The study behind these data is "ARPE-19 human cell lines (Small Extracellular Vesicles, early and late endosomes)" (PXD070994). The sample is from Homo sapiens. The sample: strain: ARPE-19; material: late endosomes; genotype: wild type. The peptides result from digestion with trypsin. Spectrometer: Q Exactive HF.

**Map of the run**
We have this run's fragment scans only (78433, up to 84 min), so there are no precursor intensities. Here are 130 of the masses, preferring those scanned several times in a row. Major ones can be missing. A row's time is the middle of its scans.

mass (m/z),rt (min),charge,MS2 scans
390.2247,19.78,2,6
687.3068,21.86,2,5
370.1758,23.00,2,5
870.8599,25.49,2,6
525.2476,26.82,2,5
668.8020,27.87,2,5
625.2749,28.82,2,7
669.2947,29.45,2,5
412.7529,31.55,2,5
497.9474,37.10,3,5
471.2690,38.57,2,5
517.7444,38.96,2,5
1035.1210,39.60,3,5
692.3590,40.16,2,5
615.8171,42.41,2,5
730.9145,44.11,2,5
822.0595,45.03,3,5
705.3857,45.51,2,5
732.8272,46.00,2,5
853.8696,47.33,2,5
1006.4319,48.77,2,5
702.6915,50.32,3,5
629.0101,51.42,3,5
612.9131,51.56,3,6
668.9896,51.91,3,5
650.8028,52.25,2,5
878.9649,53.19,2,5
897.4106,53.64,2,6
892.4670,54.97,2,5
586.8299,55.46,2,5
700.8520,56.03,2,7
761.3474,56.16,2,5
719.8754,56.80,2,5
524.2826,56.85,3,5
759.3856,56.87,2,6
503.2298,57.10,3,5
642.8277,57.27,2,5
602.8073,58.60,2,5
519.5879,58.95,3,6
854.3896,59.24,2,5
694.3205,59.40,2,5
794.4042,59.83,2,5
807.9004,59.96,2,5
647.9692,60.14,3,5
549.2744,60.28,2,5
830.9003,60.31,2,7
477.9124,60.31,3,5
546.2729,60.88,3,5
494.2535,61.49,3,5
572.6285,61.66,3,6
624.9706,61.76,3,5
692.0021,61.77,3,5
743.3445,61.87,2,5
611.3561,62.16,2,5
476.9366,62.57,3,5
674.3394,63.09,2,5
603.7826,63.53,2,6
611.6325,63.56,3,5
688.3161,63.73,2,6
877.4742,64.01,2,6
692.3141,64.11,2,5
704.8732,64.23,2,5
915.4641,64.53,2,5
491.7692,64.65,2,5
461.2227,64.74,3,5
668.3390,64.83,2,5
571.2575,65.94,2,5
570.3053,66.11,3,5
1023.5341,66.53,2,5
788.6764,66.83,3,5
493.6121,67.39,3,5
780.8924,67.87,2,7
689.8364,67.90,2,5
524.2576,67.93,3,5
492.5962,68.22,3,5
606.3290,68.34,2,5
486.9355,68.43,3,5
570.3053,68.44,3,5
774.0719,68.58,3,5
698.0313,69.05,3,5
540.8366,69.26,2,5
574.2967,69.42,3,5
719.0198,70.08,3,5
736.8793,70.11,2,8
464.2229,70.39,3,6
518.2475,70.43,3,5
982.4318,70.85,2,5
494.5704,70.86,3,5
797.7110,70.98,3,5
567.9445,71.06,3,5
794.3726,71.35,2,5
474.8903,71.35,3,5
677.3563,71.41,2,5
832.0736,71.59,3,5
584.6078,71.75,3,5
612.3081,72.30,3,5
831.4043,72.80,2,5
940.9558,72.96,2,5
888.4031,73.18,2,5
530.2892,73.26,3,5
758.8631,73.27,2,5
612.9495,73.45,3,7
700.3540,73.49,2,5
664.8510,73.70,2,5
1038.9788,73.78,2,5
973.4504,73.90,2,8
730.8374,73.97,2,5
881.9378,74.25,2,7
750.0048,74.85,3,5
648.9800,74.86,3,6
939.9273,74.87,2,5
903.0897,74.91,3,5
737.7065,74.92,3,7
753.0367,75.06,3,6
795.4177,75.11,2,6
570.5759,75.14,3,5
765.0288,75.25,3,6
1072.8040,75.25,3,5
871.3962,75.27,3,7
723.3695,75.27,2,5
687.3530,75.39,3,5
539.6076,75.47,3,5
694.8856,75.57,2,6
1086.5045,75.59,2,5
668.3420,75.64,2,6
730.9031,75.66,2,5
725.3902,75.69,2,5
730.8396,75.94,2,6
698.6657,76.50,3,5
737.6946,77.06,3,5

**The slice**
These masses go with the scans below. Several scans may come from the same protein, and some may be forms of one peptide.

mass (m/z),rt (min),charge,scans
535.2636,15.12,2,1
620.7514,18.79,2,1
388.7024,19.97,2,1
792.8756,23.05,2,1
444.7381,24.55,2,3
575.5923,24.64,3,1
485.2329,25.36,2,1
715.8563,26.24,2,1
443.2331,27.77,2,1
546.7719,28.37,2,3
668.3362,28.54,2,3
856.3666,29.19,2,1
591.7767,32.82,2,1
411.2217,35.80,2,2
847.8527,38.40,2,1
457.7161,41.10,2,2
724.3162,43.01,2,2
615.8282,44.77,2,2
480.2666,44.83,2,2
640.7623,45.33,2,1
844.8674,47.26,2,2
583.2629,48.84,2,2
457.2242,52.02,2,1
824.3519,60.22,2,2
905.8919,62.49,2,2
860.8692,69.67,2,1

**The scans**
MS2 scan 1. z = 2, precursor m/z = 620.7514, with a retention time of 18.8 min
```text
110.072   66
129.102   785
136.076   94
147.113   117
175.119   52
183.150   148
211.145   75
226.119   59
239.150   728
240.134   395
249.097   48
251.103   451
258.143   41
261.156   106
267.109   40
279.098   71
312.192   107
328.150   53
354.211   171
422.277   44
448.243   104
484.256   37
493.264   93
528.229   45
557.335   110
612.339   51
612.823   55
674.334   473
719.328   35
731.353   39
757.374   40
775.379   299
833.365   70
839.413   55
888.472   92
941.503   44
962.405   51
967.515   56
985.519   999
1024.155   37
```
Explained peaks: 147.113 = y1 | 261.156 = y2 | 719.328 = y6 | 833.365 = y7 | 962.405 = y8 | 279.098 = b2 | 129.102 = y1-H2O | 251.103 = a2 | 136.076 = imm(Y)
Best candidate: DYENDEDVNK
Chance of being right: 0.99

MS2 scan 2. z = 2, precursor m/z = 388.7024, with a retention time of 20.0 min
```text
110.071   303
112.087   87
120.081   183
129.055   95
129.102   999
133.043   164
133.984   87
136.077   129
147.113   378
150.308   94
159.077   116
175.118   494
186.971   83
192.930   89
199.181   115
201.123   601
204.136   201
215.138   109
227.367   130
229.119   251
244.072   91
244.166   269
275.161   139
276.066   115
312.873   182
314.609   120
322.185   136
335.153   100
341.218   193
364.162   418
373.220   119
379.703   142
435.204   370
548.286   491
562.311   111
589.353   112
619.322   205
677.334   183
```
Explained peaks: 147.113 = y1 | 204.136 = y2 | 364.162 = y3 | 435.204 = y4 | 548.286 = y5 | 677.334 = y6 | 229.119 = b2 | 129.102 = y1-H2O | 201.123 = a2 | 379.703 = p-H2O++ | 133.043 = imm(C(cam))
Best candidate: VELAC[Carbamidomethyl]GK
Chance of being right: 0.99

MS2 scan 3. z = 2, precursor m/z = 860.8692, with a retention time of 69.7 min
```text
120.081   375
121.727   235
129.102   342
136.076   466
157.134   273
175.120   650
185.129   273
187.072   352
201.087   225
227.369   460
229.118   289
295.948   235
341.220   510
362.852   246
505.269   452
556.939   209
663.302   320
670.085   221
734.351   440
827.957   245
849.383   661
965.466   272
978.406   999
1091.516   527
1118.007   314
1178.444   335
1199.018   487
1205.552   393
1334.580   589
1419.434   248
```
Explained peaks: 175.120 = y1 | 663.302 = y5 | 734.351 = y6 | 849.383 = y7 | 978.406 = y8 | 1091.516 = y9 | 1205.552 = y10 | 1334.580 = y11 | 187.072 = b2 | 201.087 = internal-AE | 229.118 = internal-EV
Best candidate: ADAEENLEDAMEEVR
Chance of being right: 0.99

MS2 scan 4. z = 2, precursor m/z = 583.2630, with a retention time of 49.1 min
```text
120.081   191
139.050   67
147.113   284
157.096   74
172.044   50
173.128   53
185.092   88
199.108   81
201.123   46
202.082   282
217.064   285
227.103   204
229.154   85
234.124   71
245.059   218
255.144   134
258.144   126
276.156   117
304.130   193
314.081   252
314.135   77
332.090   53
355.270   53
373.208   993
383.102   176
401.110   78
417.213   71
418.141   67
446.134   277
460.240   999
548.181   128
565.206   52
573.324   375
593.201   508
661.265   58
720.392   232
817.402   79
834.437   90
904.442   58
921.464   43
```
Explained peaks: 147.113 = y1 | 276.156 = y2 | 373.208 = y3 | 460.240 = y4 | 573.324 = y5 | 720.392 = y6 | 834.437 = y7 | 921.464 = y8 | 245.059 = b2 | 332.090 = b3 | 446.134 = b4 | 593.201 = b5 | 258.144 = y2-H2O | 817.402 = y7-NH3 | 904.442 = y8-NH3 | 314.081 = b3-H2O | 217.064 = a2 | 418.141 = a4 | 565.206 = a5 | 157.096 = internal-SP-CO | 173.128 = internal-LS-CO | 185.092 = internal-SP | 199.108 = internal-PE-CO | 201.123 = internal-LS | 202.082 = internal-SN | 227.103 = internal-PE | 314.135 = internal-SPE | 120.081 = imm(F)
Best candidate: C[Pyro-carbamidomethyl]TSNFLSPEK
Chance of being right: 0.75
Not ruled out: something else - 0.25

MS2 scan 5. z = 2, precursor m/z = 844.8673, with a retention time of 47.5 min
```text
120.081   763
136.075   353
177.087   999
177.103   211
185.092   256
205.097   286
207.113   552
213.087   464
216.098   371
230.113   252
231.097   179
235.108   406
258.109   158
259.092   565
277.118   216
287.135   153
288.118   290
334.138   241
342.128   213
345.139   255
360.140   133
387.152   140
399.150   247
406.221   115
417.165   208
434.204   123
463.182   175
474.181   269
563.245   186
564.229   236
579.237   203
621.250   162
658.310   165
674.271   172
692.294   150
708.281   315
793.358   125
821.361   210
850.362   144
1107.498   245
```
Explained peaks: 177.087 = y2 | 235.108 = b2 | 579.237 = b5 | 708.281 = b6 | 821.361 = b7 | 1107.498 = b10 | 288.118 = y3-H2O | 417.165 = y4-H2O | 564.229 = y5-H2O | 621.250 = y6-H2O | 850.362 = y8-H2O | 207.113 = a2 | 177.103 = internal-GF-CO | 205.097 = internal-GF | 213.087 = internal-ET-H2O | 216.098 = internal-SQ | 230.113 = internal-TQ | 231.097 = internal-ET | 258.109 = internal-QE | 259.092 = internal-EE | 277.118 = internal-FE | 287.135 = internal-TQG | 334.138 = internal-GFE | 342.128 = internal-EET-H2O | 345.139 = internal-SQE | 360.140 = internal-EET | 387.152 = internal-QEE | 434.204 = internal-TQGF | 463.182 = internal-GFEE | 474.181 = internal-SQEE | 120.081 = imm(F) | 136.075 = imm(Y)
Best candidate: AYSQEEITQGFEETG
Chance of being right: 0.90

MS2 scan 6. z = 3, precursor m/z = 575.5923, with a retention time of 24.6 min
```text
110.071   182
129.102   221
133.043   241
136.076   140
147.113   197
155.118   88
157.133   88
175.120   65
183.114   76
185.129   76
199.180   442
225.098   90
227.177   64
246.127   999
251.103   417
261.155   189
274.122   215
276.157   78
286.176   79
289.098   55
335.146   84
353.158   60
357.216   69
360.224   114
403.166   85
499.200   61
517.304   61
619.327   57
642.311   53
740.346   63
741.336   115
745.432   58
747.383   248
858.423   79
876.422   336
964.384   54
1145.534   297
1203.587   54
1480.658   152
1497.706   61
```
Compared with scan 1, this peptide measures about 484.27 Da heavier. Shared peaks include scan 1's y1. Shifted by that mass: that scan's y2 to 745.432 (y6 here), y6 to 1203.587 (y10 here).
Explained peaks: 147.113 = y1 | 745.432 = y6 | 1203.587 = y10 | 129.102 = y1-H2O | 357.216 = y3-H2O | 251.103 = a2 | 136.076 = imm(Y)
Best candidate: DYENDEDVNKQLDK
Chance of being right: 0.60
Not ruled out: something else - 0.40
Probable co-eluting peptide: C[Carbamidomethyl]LEGAC[Carbamidomethyl]VVNK/2 at m/z 575.27, with 261.155 = y2 | 274.122 = b2 | 360.224 = y3 | 403.166 = b3 | 619.327 = y5 | 747.383 = y7 | 876.422 = y8

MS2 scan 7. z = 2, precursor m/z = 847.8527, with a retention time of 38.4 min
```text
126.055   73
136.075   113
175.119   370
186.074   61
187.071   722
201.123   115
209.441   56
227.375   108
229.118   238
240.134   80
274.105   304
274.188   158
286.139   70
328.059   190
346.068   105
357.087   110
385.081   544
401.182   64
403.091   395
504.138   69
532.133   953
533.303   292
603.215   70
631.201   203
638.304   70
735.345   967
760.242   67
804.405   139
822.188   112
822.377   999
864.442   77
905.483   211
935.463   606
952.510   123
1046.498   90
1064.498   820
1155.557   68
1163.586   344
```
Explained peaks: 175.119 = y1 | 735.345 = y6 | 822.377 = y7 | 935.463 = y8 | 1064.498 = y9 | 1163.586 = y10 | 346.068 = b3 | 403.091 = b4 | 532.133 = b5 | 631.201 = b6 | 760.242 = b7 | 1046.498 = y9-H2O | 328.059 = b3-H2O | 385.081 = b4-H2O | 504.138 = a5 | 187.071 = internal-GE | 201.123 = internal-LS | 229.118 = internal-EV | 274.105 = internal-SGE | 286.139 = internal-GEV
Best candidate: C[Pyro-carbamidomethyl]DSGEVELSPC[Carbamidomethyl]TTTR
Chance of being right: 0.70
Not ruled out: something else - 0.30

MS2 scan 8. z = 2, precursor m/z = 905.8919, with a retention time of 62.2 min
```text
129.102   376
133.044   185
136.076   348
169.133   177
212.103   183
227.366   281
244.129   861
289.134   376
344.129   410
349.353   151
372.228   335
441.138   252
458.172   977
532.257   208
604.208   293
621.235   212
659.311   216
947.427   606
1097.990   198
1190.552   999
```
Explained peaks: 244.129 = y2 | 372.228 = y3 | 532.257 = y4 | 1190.552 = y10 | 212.103 = b2 | 458.172 = b4 | 621.235 = b5 | 441.138 = b4-NH3 | 604.208 = b5-NH3 | 289.134 = internal-C[Carbamidomethyl]K | 344.129 = internal-PMD | 133.044 = imm(C(cam)) | 136.076 = imm(Y)
Best candidate: NPMDYPVEDAFC[Carbamidomethyl]KPQ
Chance of being right: 0.90

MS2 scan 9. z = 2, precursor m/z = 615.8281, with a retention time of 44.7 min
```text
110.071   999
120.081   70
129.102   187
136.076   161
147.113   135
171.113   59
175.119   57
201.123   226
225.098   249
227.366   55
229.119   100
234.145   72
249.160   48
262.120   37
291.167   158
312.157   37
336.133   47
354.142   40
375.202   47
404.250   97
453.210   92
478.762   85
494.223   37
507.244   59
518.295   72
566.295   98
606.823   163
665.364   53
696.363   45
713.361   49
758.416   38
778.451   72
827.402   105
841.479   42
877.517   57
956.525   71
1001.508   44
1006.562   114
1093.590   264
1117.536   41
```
Explained peaks: 147.113 = y1 | 234.145 = y2 | 291.167 = y3 | 404.250 = y4 | 518.295 = y5 | 665.364 = y6 | 778.451 = y7 | 877.517 = y8 | 1006.562 = y9 | 1093.590 = y10 | 225.098 = b2 | 354.142 = b3 | 453.210 = b4 | 566.295 = b5 | 713.361 = b6 | 827.402 = b7 | 129.102 = y1-H2O | 336.133 = b3-H2O | 606.823 = p-H2O++ | 171.113 = internal-LG | 201.123 = internal-EV-CO | 229.119 = internal-EV | 262.120 = internal-FN | 375.202 = internal-LFN | 110.071 = imm(H) | 120.081 = imm(F)
Best candidate: HSEVLFNLGSK
Chance of being right: 0.99

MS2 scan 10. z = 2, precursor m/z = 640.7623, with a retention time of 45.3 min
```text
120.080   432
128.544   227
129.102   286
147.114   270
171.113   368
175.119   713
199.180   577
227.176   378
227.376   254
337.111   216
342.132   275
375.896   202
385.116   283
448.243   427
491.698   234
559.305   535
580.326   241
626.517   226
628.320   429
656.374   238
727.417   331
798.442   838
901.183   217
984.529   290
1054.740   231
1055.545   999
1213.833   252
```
Explained peaks: no assignments
Best candidate: no reliable match

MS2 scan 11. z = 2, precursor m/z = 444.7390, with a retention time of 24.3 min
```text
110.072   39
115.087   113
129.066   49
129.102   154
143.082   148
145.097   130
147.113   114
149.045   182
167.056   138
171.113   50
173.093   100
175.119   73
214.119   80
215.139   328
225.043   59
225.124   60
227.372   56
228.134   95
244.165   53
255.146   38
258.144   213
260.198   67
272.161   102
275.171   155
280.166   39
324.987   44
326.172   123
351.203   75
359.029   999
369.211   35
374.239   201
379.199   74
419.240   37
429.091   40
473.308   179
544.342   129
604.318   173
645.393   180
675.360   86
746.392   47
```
Explained peaks: 175.119 = y1 | 419.240 = y3 | 604.318 = y6 | 675.360 = y7 | 746.392 = y8 | 143.082 = b2 | 214.119 = b3 | 255.146 = y2-NH3 | 115.087 = a2
Best candidate: AAAAGGAFPR
Chance of being right: 0.99

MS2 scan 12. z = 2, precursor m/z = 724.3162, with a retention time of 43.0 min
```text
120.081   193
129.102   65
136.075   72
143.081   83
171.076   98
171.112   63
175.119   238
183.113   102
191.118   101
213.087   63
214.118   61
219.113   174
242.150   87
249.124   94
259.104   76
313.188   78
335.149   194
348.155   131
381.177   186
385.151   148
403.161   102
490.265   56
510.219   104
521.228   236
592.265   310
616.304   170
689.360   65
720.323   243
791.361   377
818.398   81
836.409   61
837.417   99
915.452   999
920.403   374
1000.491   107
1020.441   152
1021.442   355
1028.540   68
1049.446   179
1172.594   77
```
Explained peaks: 175.119 = y1 | 335.149 = y2 | 521.228 = y3 | 592.265 = y4 | 720.323 = y5 | 791.361 = y6 | 920.403 = y7 | 1049.446 = y8 | 381.177 = b4-H2O | 510.219 = b5-H2O | 183.113 = a2
Best candidate: [Gln->pyro-Glu]-QVSTEEAQAWC[Carbamidomethyl]R
Chance of being right: 0.99
Probable co-eluting peptide: EFGSLPTTPSEQR/2 at m/z 724.85, with 616.304 = y5 | 818.398 = y7 | 915.452 = y8 | 1028.540 = y9 | 1172.594 = y11

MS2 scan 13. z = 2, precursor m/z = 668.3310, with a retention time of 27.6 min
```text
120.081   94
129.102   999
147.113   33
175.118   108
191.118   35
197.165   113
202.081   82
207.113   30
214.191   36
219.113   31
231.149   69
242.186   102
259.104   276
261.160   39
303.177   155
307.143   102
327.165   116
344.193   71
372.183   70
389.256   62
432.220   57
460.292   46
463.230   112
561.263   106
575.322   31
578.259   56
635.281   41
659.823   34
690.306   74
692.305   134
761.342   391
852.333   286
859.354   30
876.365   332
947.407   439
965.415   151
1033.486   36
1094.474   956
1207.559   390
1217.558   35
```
Explained peaks: 175.118 = y1 | 303.177 = y2 | 432.220 = y3 | 561.263 = y4 | 690.306 = y5 | 761.342 = y6 | 876.365 = y7 | 947.407 = y8 | 1094.474 = y9 | 1207.559 = y10 | 242.186 = b2 | 389.256 = b3 | 460.292 = b4 | 575.322 = b5 | 1033.486 = b9 | 214.191 = a2 | 659.823 = p-NH3++ | 191.118 = internal-FA-CO | 219.113 = internal-FA | 261.160 = internal-LF | 120.081 = imm(F)
Best candidate: KLFADAEEEQR
Chance of being right: 0.99

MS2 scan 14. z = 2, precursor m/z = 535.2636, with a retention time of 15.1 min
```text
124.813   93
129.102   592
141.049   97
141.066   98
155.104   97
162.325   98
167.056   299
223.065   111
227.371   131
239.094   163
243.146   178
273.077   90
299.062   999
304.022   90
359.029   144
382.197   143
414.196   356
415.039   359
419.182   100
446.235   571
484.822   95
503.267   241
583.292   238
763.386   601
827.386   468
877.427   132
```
Explained peaks: 446.235 = y4 | 583.292 = y5 | 827.386 = y7 | 414.196 = y7++ | 243.146 = b2 | 763.386 = y7-CH4SO | 382.197 = y7-CH4SO++ | 877.427 = y8-CH4SO | 503.267 = p-CH4SO++
Best candidate: KNPM[Oxidation]HPSSR
Chance of being right: 0.90

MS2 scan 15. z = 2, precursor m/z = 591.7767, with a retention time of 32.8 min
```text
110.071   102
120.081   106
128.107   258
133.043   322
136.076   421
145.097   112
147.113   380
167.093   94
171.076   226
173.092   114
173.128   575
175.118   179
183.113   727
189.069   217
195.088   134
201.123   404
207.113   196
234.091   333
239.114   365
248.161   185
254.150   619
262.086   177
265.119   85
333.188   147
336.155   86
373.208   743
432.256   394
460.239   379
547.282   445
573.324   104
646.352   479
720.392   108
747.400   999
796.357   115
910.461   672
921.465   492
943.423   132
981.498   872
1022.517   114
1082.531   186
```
Explained peaks: 147.113 = y1 | 373.208 = y3 | 460.239 = y4 | 573.324 = y5 | 720.392 = y6 | 921.465 = y8 | 1022.517 = y9 | 262.086 = b2 | 133.043 = a1 | 234.091 = a2 | 120.081 = imm(F)
Best candidate: C[Carbamidomethyl]TSNFLSPEK
Chance of being right: 0.99
Probable co-eluting peptide: VTAYTVDVTGR/2 at m/z 591.31, with 175.118 = y1 | 201.123 = b2 | 333.188 = y3 | 432.256 = y4 | 547.282 = y5 | 646.352 = y6 | 747.400 = y7 | 910.461 = y8 | 981.498 = y9

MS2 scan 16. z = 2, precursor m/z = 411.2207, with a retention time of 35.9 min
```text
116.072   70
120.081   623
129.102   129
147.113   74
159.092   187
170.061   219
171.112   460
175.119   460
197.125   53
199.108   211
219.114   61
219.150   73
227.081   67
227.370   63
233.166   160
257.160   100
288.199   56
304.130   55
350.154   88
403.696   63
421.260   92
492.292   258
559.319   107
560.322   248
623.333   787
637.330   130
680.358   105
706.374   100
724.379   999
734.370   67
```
Explained peaks: 175.119 = y1 | 421.260 = y3 | 492.292 = y4 | 623.333 = y5 | 724.379 = y6 | 199.108 = b2 | 257.160 = y2-NH3 | 706.374 = y6-H2O | 171.112 = a2 | 219.114 = internal-AF | 304.130 = internal-TMA | 350.154 = internal-MAF | 120.081 = imm(F)
Best candidate: PTMAFVR
Chance of being right: 0.99

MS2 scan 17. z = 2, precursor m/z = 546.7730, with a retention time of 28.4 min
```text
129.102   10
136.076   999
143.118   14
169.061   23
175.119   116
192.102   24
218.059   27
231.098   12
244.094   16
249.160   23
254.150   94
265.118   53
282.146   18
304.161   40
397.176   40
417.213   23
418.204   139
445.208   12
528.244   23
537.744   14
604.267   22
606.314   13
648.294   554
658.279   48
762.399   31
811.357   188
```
Explained peaks: 606.314 = y6 | 762.399 = y8 | 218.059 = b2 | 129.102 = y1-H2O
Best candidate: GC[Carbamidomethyl]IGVGDSSLK
Chance of being right: 0.90

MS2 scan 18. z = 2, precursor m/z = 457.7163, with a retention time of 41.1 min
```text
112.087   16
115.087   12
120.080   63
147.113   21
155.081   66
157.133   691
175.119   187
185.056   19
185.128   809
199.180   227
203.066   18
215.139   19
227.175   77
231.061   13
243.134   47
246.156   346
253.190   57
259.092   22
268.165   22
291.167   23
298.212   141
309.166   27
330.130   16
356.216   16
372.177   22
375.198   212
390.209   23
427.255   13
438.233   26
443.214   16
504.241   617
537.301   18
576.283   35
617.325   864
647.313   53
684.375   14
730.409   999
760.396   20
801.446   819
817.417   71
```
Explained peaks: 147.113 = y1 | 291.167 = y3 | 438.233 = y4 | 537.301 = y5 | 684.375 = y6 | 231.061 = b2 | 203.066 = a2 | 120.080 = imm(F)
Best candidate: DDFVFGSK
Chance of being right: 0.90
Probable co-eluting peptide: LALLEEAR/2 at m/z 457.77, with 175.119 = y1 | 185.128 = b2 | 246.156 = y2 | 298.212 = b3 | 375.198 = y3 | 504.241 = y4 | 617.325 = y5 | 730.409 = y6 | 801.446 = y7

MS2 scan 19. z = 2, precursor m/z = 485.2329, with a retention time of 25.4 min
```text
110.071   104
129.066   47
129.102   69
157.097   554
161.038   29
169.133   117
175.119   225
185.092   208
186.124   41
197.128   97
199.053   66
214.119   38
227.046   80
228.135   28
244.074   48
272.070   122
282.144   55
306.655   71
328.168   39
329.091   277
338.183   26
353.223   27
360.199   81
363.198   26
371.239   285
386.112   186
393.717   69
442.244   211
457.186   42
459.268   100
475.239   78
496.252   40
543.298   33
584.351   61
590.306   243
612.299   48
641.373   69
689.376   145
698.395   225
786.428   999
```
Explained peaks: 175.119 = y1 | 371.239 = y3 | 584.351 = y5 | 641.373 = y6 | 698.395 = y7 | 272.070 = b2 | 329.091 = b3 | 386.112 = b4 | 244.074 = a2 | 214.119 = internal-GGV
Best candidate: C[Carbamidomethyl]Q[Ammonia-loss]GGVNPVR
Chance of being right: 0.90

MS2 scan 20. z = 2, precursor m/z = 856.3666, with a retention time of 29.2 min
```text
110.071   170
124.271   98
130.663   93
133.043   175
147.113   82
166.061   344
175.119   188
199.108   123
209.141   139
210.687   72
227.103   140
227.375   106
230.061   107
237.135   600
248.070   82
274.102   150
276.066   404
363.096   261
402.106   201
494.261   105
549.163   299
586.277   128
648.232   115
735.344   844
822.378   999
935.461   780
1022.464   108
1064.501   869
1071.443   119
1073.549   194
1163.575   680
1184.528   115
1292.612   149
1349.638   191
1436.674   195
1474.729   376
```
Explained peaks: 175.119 = y1 | 735.344 = y6 | 822.378 = y7 | 935.461 = y8 | 1064.501 = y9 | 1163.575 = y10 | 1292.612 = y11 | 1349.638 = y12 | 1436.674 = y13 | 276.066 = b2 | 363.096 = b3 | 549.163 = b5 | 648.232 = b6 | 402.106 = b4-H2O | 133.043 = a1 | 248.070 = a2 | 274.102 = internal-SGE
Best candidate: C[Carbamidomethyl]DSGEVELSPC[Carbamidomethyl]TTTR
Chance of being right: 0.99

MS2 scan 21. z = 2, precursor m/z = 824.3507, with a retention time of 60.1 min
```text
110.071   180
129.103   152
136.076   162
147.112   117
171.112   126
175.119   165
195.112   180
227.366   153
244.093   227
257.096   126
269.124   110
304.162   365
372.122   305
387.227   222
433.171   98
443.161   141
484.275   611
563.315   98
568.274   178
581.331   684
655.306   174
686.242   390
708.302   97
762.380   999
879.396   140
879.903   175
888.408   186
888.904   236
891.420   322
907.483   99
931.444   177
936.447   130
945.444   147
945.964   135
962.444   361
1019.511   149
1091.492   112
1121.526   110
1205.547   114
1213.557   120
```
Explained peaks: 175.119 = y1 | 304.162 = y2 | 762.380 = y6 | 891.420 = y7 | 962.444 = y8 | 1091.492 = y9 | 1205.547 = y10 | 257.096 = b2 | 372.122 = b3 | 443.161 = b4 | 686.242 = b6 | 945.444 = y8-NH3 | 244.093 = internal-NE
Best candidate: C[Pyro-carbamidomethyl]LDANEAEPVFDER
Chance of being right: 0.75
Not ruled out: something else - 0.25

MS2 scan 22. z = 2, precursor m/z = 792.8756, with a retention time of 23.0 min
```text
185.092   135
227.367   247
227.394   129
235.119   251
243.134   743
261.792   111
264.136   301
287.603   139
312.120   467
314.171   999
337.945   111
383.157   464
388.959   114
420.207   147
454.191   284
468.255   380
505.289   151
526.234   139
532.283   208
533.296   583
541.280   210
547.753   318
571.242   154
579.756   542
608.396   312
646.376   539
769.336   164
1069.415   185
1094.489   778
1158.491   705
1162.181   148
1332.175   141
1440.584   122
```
Explained peaks: 541.280 = y4 | 1158.491 = y10 | 579.756 = y10++ | 243.134 = b2 | 314.171 = b3 | 547.753 = y10-CH4SO++ | 571.242 = y10-NH3++
Best candidate: LEAIPNSGM[Oxidation]DHTQR
Chance of being right: 0.90

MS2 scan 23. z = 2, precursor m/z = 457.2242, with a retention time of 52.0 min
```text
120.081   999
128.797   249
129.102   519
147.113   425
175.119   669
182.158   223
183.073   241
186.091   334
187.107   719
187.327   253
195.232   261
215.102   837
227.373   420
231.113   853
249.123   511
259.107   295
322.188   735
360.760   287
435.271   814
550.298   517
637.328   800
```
Explained peaks: 175.119 = y1 | 322.188 = y2 | 435.271 = y3 | 550.298 = y4 | 637.328 = y5 | 259.107 = b2-H2O | 249.123 = a2 | 120.081 = imm(F)
Best candidate: EFSDIFR
Chance of being right: 0.95

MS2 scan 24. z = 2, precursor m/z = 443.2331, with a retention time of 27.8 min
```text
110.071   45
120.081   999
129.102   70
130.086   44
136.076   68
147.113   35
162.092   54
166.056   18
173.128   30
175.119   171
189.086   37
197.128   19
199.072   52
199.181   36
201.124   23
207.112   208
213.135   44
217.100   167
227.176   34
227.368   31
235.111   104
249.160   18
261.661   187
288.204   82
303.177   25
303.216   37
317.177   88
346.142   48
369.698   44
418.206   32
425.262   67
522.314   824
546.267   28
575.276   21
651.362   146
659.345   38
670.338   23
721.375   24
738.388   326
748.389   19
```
Explained peaks: 175.119 = y1 | 288.204 = y2 | 425.262 = y3 | 522.314 = y4 | 261.661 = y4++ | 651.362 = y5 | 738.388 = y6 | 369.698 = y6++ | 235.111 = b2 | 317.177 = y5-H2O++ | 217.100 = b2-H2O | 346.142 = b3-H2O | 207.112 = a2 | 110.071 = imm(H) | 120.081 = imm(F)
Best candidate: FSEPHLR
Chance of being right: 0.99

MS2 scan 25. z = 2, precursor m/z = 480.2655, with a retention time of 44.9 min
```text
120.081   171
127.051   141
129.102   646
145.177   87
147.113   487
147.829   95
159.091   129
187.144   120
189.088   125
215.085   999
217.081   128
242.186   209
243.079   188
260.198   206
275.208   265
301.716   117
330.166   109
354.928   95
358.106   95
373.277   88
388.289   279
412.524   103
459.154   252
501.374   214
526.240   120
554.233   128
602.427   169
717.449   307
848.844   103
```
Explained peaks: 147.113 = y1 | 275.208 = y2 | 388.289 = y3 | 501.374 = y4 | 602.427 = y5 | 301.716 = y5++ | 717.449 = y6 | 243.079 = b2 | 358.106 = b3 | 459.154 = b4 | 129.102 = y1-H2O | 554.233 = b5-H2O | 215.085 = a2 | 189.088 = internal-DT-CO | 217.081 = internal-DT | 242.186 = internal-LK | 330.166 = internal-DTI
Best candidate: C[Pyro-carbamidomethyl]VDTILKK
Chance of being right: 0.75
Not ruled out: something else - 0.25

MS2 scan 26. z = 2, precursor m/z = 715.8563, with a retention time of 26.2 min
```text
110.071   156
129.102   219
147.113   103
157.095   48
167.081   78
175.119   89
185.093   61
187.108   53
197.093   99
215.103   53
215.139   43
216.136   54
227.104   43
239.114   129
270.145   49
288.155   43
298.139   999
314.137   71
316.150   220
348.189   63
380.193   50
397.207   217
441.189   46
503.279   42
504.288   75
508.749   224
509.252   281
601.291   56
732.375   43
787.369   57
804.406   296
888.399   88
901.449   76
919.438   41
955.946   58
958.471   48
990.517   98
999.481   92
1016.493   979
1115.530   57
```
Explained peaks: 147.113 = y1 | 804.406 = y7 | 919.438 = y8 | 1016.493 = y9 | 508.749 = y9++ | 215.103 = b2 | 316.150 = b3 | 129.102 = y1-H2O | 999.481 = y9-NH3 | 197.093 = b2-H2O | 298.139 = b3-H2O | 397.207 = b4-H2O | 187.108 = a2 | 288.155 = a3 | 509.252 = y9++ isotope
Best candidate: [Acetyl]-ATTVPDGC[Carbamidomethyl]RNGLK
Chance of being right: 0.99

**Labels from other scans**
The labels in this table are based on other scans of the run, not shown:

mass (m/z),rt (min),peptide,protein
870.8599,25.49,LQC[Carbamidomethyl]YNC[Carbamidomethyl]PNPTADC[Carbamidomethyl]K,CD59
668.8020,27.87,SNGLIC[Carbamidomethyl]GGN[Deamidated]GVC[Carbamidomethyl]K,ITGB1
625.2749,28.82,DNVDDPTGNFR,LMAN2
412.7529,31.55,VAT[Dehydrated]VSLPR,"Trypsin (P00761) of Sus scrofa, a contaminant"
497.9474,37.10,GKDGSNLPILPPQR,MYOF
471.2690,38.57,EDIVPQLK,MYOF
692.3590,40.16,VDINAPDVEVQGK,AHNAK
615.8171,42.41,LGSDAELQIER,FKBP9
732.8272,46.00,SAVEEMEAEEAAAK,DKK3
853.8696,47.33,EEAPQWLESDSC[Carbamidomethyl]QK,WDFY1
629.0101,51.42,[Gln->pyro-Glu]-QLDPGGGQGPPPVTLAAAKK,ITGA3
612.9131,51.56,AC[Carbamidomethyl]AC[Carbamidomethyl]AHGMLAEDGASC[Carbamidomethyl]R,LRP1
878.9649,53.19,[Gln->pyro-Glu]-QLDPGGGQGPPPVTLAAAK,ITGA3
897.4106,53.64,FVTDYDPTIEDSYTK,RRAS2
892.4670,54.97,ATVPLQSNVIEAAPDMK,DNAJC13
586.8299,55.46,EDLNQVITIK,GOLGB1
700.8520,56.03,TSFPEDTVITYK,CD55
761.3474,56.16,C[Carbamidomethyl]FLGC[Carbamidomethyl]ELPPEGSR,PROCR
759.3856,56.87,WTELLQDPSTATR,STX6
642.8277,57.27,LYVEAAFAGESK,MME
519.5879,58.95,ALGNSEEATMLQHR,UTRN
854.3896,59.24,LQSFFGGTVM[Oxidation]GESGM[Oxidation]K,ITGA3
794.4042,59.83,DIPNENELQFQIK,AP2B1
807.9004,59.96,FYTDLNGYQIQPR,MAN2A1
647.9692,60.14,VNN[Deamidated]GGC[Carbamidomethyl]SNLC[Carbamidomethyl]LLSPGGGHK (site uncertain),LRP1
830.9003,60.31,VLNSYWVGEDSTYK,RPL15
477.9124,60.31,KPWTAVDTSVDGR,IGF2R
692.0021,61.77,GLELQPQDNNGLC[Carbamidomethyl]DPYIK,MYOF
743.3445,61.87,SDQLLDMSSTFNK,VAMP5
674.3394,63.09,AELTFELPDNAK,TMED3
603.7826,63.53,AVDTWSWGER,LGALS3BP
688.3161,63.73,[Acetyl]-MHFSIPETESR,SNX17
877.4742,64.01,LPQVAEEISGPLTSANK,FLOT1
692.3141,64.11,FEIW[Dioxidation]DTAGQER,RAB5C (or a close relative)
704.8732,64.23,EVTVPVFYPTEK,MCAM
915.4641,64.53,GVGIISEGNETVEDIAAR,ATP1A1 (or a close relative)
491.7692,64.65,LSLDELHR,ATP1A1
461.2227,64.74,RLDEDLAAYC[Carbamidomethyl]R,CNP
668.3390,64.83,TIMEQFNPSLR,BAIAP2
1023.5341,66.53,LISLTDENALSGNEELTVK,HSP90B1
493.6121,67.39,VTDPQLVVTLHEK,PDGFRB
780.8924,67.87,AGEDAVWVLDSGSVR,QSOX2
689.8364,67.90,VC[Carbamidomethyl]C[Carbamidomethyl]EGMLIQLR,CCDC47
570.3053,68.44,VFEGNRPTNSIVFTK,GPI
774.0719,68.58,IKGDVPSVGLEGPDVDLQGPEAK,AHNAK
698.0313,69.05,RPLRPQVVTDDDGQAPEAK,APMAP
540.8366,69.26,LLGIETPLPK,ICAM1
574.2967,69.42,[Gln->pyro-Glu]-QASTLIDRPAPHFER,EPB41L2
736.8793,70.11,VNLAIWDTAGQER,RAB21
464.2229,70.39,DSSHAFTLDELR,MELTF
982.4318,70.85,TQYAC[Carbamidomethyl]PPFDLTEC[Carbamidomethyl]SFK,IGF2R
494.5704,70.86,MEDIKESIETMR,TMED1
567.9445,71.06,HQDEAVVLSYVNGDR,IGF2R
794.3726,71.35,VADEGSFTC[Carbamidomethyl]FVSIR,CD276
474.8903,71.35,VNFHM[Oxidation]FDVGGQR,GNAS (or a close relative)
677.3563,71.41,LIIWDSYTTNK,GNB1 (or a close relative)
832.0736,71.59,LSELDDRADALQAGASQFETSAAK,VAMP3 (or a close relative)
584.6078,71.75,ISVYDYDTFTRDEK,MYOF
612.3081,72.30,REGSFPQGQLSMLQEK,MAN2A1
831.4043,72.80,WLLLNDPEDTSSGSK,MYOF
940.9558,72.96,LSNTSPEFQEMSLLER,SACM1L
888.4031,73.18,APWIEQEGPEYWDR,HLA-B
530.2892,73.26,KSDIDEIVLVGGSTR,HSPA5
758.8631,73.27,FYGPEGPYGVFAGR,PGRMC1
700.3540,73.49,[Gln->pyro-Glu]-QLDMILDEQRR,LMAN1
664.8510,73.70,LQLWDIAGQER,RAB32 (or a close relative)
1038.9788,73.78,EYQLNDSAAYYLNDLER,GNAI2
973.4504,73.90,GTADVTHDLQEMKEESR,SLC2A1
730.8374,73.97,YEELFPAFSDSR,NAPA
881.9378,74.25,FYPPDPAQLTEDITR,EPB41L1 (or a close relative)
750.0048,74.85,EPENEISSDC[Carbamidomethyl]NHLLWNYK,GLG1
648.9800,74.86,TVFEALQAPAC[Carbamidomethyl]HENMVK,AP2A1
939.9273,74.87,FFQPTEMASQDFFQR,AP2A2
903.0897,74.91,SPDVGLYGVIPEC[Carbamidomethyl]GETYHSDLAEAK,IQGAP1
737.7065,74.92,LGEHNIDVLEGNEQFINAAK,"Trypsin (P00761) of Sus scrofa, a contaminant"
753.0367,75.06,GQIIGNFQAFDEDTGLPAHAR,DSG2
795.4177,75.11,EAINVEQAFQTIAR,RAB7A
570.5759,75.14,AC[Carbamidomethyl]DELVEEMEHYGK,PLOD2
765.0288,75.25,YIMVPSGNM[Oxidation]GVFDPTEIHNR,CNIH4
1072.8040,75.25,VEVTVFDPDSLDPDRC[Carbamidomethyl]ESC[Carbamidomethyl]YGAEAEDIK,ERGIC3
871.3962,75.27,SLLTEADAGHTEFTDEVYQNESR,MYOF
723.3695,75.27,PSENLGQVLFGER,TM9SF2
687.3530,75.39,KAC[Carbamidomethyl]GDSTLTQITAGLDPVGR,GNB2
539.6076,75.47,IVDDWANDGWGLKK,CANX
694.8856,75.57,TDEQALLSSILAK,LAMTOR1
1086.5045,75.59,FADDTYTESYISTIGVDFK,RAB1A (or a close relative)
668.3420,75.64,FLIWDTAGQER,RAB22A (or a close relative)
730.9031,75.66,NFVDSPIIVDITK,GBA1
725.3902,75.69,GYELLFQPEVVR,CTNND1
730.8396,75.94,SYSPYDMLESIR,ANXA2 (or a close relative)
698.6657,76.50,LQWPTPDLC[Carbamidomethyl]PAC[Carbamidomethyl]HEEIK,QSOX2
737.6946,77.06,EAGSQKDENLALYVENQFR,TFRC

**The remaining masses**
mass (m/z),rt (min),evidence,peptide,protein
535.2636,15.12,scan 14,KNPM[Oxidation]HPSSR,PIGG
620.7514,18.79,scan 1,DYENDEDVNK,TRAPPC3
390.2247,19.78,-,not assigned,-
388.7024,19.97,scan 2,VELAC[Carbamidomethyl]GK,GNPTG
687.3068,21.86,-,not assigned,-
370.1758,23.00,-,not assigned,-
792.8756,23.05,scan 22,LEAIPNSGM[Oxidation]DHTQR,SLC44A1
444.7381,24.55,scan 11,AAAAGGAFPR,SORT1
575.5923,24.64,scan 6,DYENDEDVNKQLDK (uncertain),"TRAPPC3, if the peptide is right"
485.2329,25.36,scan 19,C[Carbamidomethyl]Q[Ammonia-loss]GGVNPVR,SORT1
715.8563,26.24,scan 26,[Acetyl]-ATTVPDGC[Carbamidomethyl]RNGLK,GPRC5A
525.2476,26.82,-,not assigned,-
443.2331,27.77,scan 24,FSEPHLR,PGAP4
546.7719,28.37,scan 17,GC[Carbamidomethyl]IGVGDSSLK,FBXL2
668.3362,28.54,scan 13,KLFADAEEEQR,NSF
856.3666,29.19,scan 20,C[Carbamidomethyl]DSGEVELSPC[Carbamidomethyl]TTTR,TNFRSF10B
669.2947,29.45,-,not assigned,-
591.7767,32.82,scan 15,C[Carbamidomethyl]TSNFLSPEK,SORT1
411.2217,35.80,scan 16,PTMAFVR,SLC4A2
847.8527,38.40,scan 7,C[Pyro-carbamidomethyl]DSGEVELSPC[Carbamidomethyl]TTTR (uncertain),"TNFRSF10B, if the peptide is right"
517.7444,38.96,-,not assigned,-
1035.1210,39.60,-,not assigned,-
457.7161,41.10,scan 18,DDFVFGSK,PIGG
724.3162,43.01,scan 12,[Gln->pyro-Glu]-QVSTEEAQAWC[Carbamidomethyl]R,RAB9A
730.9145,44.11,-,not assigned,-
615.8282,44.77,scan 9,HSEVLFNLGSK,PIGG
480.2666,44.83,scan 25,C[Pyro-carbamidomethyl]VDTILKK (uncertain),"LMBRD2, if the peptide is right"
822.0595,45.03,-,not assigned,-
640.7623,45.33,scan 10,not assigned,-
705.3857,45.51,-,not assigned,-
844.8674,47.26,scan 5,AYSQEEITQGFEETG,GPRC5A
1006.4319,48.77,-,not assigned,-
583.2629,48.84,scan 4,C[Pyro-carbamidomethyl]TSNFLSPEK (uncertain),"SORT1, if the peptide is right"
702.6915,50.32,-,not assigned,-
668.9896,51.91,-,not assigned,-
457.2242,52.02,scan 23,EFSDIFR,NSF
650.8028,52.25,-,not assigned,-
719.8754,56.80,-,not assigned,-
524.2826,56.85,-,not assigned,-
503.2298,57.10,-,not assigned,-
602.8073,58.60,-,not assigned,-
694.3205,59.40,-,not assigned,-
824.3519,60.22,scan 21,C[Pyro-carbamidomethyl]LDANEAEPVFDER (uncertain),"SLC4A2, if the peptide is right"
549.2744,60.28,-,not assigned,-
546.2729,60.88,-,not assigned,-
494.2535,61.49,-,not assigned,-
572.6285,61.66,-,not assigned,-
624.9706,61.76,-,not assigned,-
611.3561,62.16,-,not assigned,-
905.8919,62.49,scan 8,NPMDYPVEDAFC[Carbamidomethyl]KPQ,GPRC5A
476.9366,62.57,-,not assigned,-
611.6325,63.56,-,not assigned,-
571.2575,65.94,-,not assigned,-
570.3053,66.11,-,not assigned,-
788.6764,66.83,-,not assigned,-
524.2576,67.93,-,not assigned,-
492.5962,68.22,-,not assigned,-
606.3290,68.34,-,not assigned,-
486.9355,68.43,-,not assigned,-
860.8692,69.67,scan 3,ADAEENLEDAMEEVR,LMBRD2
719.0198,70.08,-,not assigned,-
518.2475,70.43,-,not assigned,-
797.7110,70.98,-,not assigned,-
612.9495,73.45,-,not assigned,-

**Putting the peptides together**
- Scans 5, 8 and 26: 3 peptides of Retinoic acid-induced protein 3 (GPRC5A, Q8NFJ5). These scans cover residues 2-14, 273-287 and 299-313 of its 357 residues.
- Scans 9, 14 and 18: 3 peptides of GPI ethanolamine phosphate transferase 2, catalytic subunit (PIGG, Q5H8A4). These scans cover residues 78-85, 397-407 and 538-546 of its 983 residues.
- Scans 11, 15 and 19: 3 peptides of Sortilin (SORT1, Q99523). These scans cover residues 62-71, 723-731 and 740-749 of its 831 residues. Scan 4 may belong here too.
- Scans 13 and 23: 2 peptides of Vesicle-fusing ATPase (NSF, P46459). These scans cover residues 226-232 and 304-314 of its 744 residues.